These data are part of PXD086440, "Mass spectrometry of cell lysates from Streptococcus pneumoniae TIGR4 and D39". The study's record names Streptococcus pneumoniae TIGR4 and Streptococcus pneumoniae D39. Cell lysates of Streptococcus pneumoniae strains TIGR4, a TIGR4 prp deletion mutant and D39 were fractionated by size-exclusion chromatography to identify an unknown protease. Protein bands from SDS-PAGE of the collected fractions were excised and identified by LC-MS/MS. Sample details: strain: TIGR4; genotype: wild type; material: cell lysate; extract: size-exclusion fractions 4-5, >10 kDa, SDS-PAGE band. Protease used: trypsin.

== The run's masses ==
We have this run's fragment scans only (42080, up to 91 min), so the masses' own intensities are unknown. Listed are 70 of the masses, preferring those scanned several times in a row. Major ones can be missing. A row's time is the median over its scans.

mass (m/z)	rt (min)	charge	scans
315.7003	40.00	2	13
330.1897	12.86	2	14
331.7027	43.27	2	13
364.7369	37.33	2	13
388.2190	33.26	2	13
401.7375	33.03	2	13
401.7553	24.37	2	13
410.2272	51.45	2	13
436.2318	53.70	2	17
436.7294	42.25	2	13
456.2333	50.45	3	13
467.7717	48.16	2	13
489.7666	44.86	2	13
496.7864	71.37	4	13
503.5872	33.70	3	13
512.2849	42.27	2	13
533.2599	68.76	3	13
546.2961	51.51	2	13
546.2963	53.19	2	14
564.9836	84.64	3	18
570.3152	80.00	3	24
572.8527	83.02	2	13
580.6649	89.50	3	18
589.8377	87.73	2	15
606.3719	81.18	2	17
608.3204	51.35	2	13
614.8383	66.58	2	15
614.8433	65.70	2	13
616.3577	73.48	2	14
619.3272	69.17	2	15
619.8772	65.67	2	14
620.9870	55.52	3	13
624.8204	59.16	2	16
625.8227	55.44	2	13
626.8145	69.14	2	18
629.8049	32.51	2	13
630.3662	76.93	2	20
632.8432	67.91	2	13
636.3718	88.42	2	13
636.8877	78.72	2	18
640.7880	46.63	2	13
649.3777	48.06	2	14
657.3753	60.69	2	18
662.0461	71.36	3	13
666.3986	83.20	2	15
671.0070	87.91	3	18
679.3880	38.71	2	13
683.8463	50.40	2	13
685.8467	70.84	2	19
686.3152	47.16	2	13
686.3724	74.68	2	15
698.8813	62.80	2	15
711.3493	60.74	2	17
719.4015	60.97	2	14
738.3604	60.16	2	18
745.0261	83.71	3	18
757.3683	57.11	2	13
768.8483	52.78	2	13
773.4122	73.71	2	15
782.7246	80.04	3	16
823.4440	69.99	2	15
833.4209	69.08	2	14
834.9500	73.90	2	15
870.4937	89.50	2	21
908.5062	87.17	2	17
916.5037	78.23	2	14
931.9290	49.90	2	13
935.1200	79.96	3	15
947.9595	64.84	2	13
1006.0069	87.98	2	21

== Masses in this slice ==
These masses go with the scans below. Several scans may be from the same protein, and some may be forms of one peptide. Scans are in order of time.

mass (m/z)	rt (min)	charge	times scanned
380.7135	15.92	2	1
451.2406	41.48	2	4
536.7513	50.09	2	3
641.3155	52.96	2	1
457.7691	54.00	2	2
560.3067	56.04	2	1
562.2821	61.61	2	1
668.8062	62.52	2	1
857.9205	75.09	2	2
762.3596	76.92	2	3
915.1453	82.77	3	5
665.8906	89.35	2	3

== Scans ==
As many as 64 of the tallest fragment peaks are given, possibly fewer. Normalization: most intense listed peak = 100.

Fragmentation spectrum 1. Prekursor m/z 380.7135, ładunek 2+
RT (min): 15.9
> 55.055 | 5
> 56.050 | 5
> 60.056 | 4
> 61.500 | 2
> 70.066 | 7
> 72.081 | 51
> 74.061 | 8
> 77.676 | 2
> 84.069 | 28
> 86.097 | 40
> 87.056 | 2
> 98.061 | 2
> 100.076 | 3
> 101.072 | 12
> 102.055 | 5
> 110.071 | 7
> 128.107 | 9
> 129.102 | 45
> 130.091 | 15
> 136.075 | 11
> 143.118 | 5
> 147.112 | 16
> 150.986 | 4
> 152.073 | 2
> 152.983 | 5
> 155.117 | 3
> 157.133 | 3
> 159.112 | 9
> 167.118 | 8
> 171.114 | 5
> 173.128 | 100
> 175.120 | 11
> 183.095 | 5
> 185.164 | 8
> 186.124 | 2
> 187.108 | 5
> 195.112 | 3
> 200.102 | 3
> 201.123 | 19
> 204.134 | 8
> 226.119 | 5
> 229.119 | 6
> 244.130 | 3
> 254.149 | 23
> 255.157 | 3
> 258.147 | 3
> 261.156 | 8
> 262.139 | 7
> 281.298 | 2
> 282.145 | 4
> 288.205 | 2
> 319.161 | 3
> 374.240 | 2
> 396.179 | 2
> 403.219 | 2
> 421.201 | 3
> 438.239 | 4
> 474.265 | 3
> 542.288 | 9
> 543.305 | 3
Peak annotations:
  147.112 y1 +K
  204.134 y2 +G
  261.156 y3 +G
  374.240 y4 +I
  201.123 b2 +SL
  129.102 y1-H2O
  186.124 y2-H2O
  187.108 y2-NH3
  244.130 y3-NH3
  542.288 y6-H2O
  254.149 b3-H2O
  173.128 a2
  86.097 Imm-L/I
Ranked matches:
- SLADIGGK [75%]

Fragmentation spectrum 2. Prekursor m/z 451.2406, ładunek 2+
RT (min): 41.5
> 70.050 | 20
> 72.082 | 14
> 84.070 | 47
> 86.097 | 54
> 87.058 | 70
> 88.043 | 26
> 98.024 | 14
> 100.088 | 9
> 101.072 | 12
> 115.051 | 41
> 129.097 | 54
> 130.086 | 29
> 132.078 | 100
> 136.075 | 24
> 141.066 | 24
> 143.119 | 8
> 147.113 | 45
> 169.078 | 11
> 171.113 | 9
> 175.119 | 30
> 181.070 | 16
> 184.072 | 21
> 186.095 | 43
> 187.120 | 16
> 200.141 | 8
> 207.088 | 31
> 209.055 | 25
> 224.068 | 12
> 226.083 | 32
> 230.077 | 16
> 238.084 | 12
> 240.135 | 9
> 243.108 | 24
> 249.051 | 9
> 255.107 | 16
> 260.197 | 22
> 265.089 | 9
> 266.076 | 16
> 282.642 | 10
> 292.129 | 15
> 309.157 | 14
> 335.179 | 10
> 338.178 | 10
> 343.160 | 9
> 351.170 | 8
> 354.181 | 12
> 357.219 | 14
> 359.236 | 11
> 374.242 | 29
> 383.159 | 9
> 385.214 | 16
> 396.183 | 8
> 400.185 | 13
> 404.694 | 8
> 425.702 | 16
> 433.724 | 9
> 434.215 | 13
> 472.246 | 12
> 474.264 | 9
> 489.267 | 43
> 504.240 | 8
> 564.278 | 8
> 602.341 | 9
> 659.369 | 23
Peak annotations:
  147.113 y1 +K
  260.197 y2 +L
  374.242 y3 +N
  489.267 y4 +D
  602.341 y5 +L
  659.369 y6 +G
  243.108 b2 +NQ
  130.086 y1-NH3
  357.219 y3-NH3
  472.246 y4-NH3
  385.214 y7-H2O++
  226.083 b2-NH3
  396.183 b4-NH3
  343.160 int. LDN
  400.185 int. GLDN
  86.097 Imm-L/I
  101.072 Imm-Q
Ranked matches:
- NQGLDNLK [99%]

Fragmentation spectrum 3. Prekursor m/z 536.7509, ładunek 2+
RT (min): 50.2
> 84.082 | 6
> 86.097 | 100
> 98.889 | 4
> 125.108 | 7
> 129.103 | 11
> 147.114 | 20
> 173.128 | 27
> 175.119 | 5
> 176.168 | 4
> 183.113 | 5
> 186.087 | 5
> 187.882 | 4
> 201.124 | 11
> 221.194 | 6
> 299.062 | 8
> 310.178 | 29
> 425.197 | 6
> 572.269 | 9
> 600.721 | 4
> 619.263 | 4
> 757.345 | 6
Peak annotations:
  147.114 y1 +K
  310.178 y2 +Y
  425.197 y3 +D
  572.269 y4 +F
  757.345 y6 +GQ
  201.124 b2 +LS
  129.103 y1-H2O
  183.113 b2-H2O
  173.128 a2
  186.087 int. GQ
  84.082 Imm-K-NH3
  86.097 Imm-L/I
Ranked matches:
- LSDGQFDYK [99%]

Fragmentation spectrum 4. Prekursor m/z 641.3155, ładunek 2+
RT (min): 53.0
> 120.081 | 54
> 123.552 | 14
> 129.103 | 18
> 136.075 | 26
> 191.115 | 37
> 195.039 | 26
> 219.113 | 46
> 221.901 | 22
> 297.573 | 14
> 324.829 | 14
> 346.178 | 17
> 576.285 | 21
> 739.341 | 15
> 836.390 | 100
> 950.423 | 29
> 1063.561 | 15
Peak annotations:
  346.178 y3 +NGR
  739.341 y6 +YTE
  836.390 y7 +P
  950.423 y8 +N
  219.113 b2 +FA
  191.115 a2
  120.081 Imm-F
  136.075 Imm-Y
Ranked matches:
- FAINPYTENGR [99%]

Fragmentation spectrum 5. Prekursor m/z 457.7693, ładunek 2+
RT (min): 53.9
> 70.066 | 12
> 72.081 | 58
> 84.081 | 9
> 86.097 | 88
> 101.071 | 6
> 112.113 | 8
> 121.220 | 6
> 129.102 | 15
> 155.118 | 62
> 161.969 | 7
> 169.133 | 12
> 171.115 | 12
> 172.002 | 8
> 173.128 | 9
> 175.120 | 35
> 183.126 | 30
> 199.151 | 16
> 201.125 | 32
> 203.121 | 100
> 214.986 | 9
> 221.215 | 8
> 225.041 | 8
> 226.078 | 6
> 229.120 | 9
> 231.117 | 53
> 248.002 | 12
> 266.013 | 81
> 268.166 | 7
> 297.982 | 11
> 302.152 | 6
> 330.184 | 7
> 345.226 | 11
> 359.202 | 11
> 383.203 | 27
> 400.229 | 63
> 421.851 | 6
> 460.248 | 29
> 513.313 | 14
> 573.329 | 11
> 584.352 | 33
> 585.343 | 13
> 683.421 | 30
Peak annotations:
  175.120 y1 +R
  345.226 y3 +VA
  460.248 y4 +D
  573.329 y5 +L
  229.120 b2 +EV
  201.125 a2
  72.081 Imm-V
  86.097 Imm-L/I
Ranked matches:
- EVLLDVAR [85%]
Looks chimeric with: VMVALPGAR, 2+, precursor 457.27. Ions: b2 231.117, b3 330.184, y4 400.229, y5 513.313, y6 584.352, y7 683.421

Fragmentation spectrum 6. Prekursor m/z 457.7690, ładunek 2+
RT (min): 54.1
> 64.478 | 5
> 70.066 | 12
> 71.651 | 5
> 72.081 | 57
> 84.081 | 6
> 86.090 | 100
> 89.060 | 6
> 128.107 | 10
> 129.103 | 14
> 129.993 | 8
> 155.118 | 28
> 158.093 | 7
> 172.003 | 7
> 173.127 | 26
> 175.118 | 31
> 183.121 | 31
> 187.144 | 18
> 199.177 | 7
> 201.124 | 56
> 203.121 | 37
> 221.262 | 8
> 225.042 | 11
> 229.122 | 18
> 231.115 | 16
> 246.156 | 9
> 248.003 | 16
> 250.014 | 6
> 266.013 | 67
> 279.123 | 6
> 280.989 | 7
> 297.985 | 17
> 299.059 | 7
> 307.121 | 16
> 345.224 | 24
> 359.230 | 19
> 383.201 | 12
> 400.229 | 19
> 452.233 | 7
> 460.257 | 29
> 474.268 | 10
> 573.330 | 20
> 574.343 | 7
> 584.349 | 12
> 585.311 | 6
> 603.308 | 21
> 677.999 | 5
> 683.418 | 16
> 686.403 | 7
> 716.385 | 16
The same precursor as scan 5 and at about the same time. The peaks in common include that scan's b2, y1, y3, y4 and y5.
Peak annotations:
  175.118 y1 +R
  246.156 y2 +A
  345.224 y3 +V
  460.257 y4 +D
  573.330 y5 +L
  229.122 b2 +EV
  158.093 y1-NH3
  201.124 a2
  72.081 Imm-V
Ranked matches:
- EVLLDVAR [99%]

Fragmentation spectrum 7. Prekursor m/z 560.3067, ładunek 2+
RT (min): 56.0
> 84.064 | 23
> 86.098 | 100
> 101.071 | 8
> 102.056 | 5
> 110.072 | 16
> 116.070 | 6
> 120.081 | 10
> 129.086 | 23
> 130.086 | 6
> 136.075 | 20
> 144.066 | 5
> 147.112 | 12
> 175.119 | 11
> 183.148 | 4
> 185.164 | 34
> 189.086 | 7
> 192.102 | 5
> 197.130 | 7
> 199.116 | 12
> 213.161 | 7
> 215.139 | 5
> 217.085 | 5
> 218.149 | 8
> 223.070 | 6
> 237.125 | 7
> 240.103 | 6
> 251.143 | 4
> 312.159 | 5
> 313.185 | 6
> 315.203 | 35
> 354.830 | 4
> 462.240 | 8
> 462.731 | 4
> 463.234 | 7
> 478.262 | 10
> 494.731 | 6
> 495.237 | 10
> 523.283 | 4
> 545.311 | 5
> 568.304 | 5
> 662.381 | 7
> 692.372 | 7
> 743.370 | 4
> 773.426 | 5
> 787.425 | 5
Peak annotations:
  147.112 y1 +K
  218.149 y2 +A
  315.203 y3 +P
  478.262 y4 +Y
  662.381 y6 +AL
  217.085 b2 +DT
  130.086 y1-NH3
  773.426 y7-NH3
  312.159 b3-H2O
  189.086 a2
  197.130 int. TL-H2O
  215.139 int. TL
  313.185 int. LQA
  86.098 Imm-L/I
  101.071 Imm-Q
  136.075 Imm-Y
Ranked matches:
- DTLQALYPAK [99%]

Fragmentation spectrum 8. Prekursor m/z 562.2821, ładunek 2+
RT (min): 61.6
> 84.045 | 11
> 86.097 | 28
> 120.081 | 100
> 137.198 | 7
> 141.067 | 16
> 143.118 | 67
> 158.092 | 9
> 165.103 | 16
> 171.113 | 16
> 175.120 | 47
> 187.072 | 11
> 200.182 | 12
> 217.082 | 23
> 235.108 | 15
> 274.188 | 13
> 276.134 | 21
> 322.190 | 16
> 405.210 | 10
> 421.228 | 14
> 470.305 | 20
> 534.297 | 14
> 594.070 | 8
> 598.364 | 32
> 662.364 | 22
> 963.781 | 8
Peak annotations:
  175.120 y1 +R
  274.188 y2 +V
  421.228 y3 +M[Oxidation]
  662.364 y5 +QI
  187.072 b2 +AD
  158.092 y1-NH3
  598.364 y5-CH4SO
  276.134 int. FQ
  84.045 Imm-Q-NH3
  86.097 Imm-L/I
  120.081 Imm-F
Ranked matches:
- ADFQQIM[Oxidation]VR [99%]

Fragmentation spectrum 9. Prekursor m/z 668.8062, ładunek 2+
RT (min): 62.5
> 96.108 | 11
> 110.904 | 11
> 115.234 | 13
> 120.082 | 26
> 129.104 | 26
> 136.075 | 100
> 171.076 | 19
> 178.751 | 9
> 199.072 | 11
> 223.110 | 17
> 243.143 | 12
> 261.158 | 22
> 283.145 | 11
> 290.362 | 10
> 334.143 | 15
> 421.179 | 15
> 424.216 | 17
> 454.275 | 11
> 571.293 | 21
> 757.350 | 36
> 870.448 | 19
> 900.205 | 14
Peak annotations:
  261.158 y2 +NK
  424.216 y3 +Y
  571.293 y4 +F
  757.350 y6 +GE
  870.448 y7 +L
  129.104 y1-H2O
  199.072 b2-H2O
  334.143 int. GEF
  120.082 Imm-F
  136.075 Imm-Y
Ranked matches:
- ESSYLGEFYNK [99%]

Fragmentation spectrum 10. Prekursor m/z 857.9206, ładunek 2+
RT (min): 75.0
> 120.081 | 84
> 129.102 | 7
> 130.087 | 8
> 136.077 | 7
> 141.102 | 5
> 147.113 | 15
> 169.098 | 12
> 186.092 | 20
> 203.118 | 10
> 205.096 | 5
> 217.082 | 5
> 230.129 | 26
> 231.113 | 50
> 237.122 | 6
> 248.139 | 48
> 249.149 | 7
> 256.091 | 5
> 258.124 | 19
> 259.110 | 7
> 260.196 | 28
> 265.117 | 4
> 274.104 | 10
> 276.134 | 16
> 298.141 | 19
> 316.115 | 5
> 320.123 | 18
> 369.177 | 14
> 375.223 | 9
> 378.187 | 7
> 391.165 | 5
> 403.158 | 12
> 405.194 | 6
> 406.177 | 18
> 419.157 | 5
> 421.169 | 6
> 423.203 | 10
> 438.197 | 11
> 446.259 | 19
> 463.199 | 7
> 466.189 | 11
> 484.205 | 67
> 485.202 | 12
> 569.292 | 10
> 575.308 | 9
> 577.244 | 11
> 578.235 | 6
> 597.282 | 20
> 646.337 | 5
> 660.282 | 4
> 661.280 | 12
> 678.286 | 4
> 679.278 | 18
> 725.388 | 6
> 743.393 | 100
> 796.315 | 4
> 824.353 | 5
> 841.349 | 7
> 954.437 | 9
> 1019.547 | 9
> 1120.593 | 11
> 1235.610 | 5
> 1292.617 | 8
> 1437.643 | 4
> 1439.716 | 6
Peak annotations:
  147.113 y1 +K
  260.196 y2 +I
  375.223 y3 +D
  446.259 y4 +A
  575.308 y5 +E
  646.337 y6 +A
  743.393 y7 +P
  1019.547 y9 +YL
  1120.593 y10 +T
  1235.610 y11 +D
  1292.617 y12 +G
  1439.716 y13 +F
  276.134 b2 +QF
  423.203 b3 +F
  129.102 y1-H2O
  130.087 y1-NH3
  725.388 y7-H2O
  258.124 b2-H2O
  259.110 b2-NH3
  405.194 b3-H2O
  406.177 b3-NH3
  463.199 b4-NH3
  577.244 b5-H2O
  578.235 b5-NH3
  678.286 b6-H2O
  679.278 b6-NH3
  841.349 b7-H2O
  954.437 b8-H2O
  1437.643 b13-H2O
  248.139 a2
  141.102 int. PA-CO
  169.098 int. PA
  205.096 int. FG
  217.082 int. DT
  237.122 int. TY-CO
  256.091 int. GDT-H2O
  265.117 int. TY
  274.104 int. GDT
  298.141 int. PAE
  316.115 int. EAD
  320.123 int. FGD
  369.177 int. PAEA
  421.169 int. FGDT
  484.205 int. PAEAD
  120.081 Imm-F
  136.077 Imm-Y
Ranked matches:
- QFFGDTYLPAEADIK [99%]

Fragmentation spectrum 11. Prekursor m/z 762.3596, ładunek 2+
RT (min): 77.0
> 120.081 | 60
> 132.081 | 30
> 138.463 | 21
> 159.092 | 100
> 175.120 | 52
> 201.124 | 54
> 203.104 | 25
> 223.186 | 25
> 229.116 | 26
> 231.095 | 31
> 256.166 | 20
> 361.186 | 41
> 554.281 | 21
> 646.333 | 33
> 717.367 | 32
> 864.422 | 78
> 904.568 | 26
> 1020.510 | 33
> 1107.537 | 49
Peak annotations:
  175.120 y1 +R
  361.186 y3 +AD
  864.422 y8
  1020.510 y10 +GV
  1107.537 y11 +S
  554.281 y11++
  231.095 b2 +TE
  203.104 a2
  120.081 Imm-F
  159.092 Imm-W
Ranked matches:
- TEWSGVFAGLDADR [90%]

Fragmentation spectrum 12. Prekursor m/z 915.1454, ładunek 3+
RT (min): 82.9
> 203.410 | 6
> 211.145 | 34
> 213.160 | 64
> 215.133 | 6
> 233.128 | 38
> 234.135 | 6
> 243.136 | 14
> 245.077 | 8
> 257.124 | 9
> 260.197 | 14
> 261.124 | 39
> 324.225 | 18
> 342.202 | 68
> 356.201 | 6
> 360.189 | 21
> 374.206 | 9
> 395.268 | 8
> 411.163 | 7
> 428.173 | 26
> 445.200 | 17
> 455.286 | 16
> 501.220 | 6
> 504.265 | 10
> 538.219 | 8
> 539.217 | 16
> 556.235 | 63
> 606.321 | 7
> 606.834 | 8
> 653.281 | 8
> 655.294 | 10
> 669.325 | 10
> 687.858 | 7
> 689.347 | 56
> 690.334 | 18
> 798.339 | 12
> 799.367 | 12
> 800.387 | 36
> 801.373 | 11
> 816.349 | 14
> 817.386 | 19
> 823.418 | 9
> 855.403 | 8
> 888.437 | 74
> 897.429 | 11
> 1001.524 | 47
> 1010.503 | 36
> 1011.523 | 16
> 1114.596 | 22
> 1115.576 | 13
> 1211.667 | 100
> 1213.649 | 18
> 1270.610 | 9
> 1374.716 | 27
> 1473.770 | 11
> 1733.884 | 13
Peak annotations:
  260.197 y2 +LK
  504.265 y4 +DE
  689.347 y6 +GQ
  888.437 y8 +AQ
  1001.524 y9 +L
  1114.596 y10 +L
  1211.667 y11 +P
  1374.716 y12 +Y
  687.858 y12++
  1473.770 y13 +V
  1733.884 y15 +PY
  213.160 b2 +VI
  342.202 b3 +E
  455.286 b4 +L
  1010.503 b9
  1270.610 b11 +PY
  800.387 y7-NH3
  211.145 int. LP
  233.128 int. PY-CO
  245.077 int. DE
  257.124 int. QQ
  261.124 int. PY
  324.225 int. PLL
  360.189 int. PYV
  374.206 int. YPL
  428.173 int. PSDQ
  556.235 int. PSDQQ
  653.281 int. PSDQQP
Ranked matches:
- VIELPSDQQPYVYPLLAQGQDELK [99%]

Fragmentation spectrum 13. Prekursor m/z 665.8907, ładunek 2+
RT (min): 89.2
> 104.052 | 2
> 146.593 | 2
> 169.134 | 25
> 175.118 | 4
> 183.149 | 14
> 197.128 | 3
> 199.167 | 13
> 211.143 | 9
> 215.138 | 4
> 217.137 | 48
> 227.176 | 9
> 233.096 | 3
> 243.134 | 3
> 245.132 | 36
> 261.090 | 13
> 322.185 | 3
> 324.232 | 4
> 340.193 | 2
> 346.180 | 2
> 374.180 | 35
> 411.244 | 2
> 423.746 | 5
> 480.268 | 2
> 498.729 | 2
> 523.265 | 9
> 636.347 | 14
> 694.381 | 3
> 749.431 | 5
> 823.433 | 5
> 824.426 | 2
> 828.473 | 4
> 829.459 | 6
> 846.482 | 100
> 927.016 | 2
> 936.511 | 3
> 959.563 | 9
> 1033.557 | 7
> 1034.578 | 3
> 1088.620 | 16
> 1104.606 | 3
Peak annotations:
  175.118 y1 +R
  694.381 y6
  823.433 y7 +E
  936.511 y8 +L
  1033.557 y9 +P
  1104.606 y10 +A
  227.176 b2 +IL
Ranked matches:
- ILAPLETLFASR [90%]

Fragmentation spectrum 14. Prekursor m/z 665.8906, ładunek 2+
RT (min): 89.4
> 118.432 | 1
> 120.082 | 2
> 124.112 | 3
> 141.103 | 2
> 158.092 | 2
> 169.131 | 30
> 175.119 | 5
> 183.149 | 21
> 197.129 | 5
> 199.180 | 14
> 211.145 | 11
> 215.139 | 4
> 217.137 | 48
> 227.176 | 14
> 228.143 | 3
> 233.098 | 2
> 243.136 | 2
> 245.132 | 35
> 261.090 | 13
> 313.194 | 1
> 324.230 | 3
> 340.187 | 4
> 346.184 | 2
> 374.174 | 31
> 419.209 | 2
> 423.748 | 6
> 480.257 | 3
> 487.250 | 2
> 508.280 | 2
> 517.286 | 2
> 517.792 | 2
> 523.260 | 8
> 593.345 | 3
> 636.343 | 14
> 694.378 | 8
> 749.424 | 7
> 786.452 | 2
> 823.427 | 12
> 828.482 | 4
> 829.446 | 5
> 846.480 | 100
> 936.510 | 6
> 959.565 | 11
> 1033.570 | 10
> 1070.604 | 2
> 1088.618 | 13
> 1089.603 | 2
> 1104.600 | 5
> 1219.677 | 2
The same precursor as scan 13 and at about the same time. Recurring here: that scan's b2, y1, y6, y7, y8, y9 and y10.
Peak annotations:
  175.119 y1 +R
  480.257 y4 +FAS
  593.345 y5 +L
  694.378 y6 +T
  823.427 y7 +E
  936.510 y8 +L
  1033.570 y9 +P
  517.286 y9++
  1104.600 y10 +A
  227.176 b2 +IL
  158.092 y1-NH3
  508.280 y9-H2O++
  199.180 a2
  120.082 Imm-F
  517.792 y9++ M+1
Ranked matches:
- ILAPLETLFASR [99%]

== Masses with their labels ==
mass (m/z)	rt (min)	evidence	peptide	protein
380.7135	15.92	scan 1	SLADIGGK (uncertain)	a variant or close relative of ABC transporter, substrate-binding protein (A0A0H2ZR50), if the peptide is right
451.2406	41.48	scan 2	NQGLDNLK	ABC transporter, substrate-binding protein (A0A0H2ZR50)
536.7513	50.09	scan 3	LSDGQFDYK	ABC transporter, substrate-binding protein (A0A0H2ZR50)
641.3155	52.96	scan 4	FAINPYTENGR	rexB
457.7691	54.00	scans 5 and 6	EVLLDVAR	rexB
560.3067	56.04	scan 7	DTLQALYPAK	rexB
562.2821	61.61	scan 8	ADFQQIM[Oxidation]VR	ABC transporter, substrate-binding protein (A0A0H2ZR50)
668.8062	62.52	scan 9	ESSYLGEFYNK	rexB
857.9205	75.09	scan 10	QFFGDTYLPAEADIK	ABC transporter, substrate-binding protein (A0A0H2ZR50)
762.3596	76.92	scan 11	TEWSGVFAGLDADR	ABC transporter, substrate-binding protein (A0A0H2ZR50)
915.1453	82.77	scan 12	VIELPSDQQPYVYPLLAQGQDELK	ABC transporter, substrate-binding protein (A0A0H2ZR50)
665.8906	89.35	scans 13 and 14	ILAPLETLFASR	rexB

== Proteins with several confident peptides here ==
- Scans 2, 3, 8, 10, 11 and 12: 6 peptides of ABC transporter, substrate-binding protein (SPD_0150, A0A0H2ZR50). These scans cover residues 84-97, 179-196, 209-240 and 262-276 of its 276 residues. Scan 1 may belong here too.
- Scans 4, 5, 6, 7, 9, 13 and 14: 5 peptides of ATP-dependent helicase/deoxyribonuclease subunit B (rexB, Q04KF9). These scans cover residues 447-458, 734-743, 836-843, 980-990 and 1024-1034 of its 1091 residues.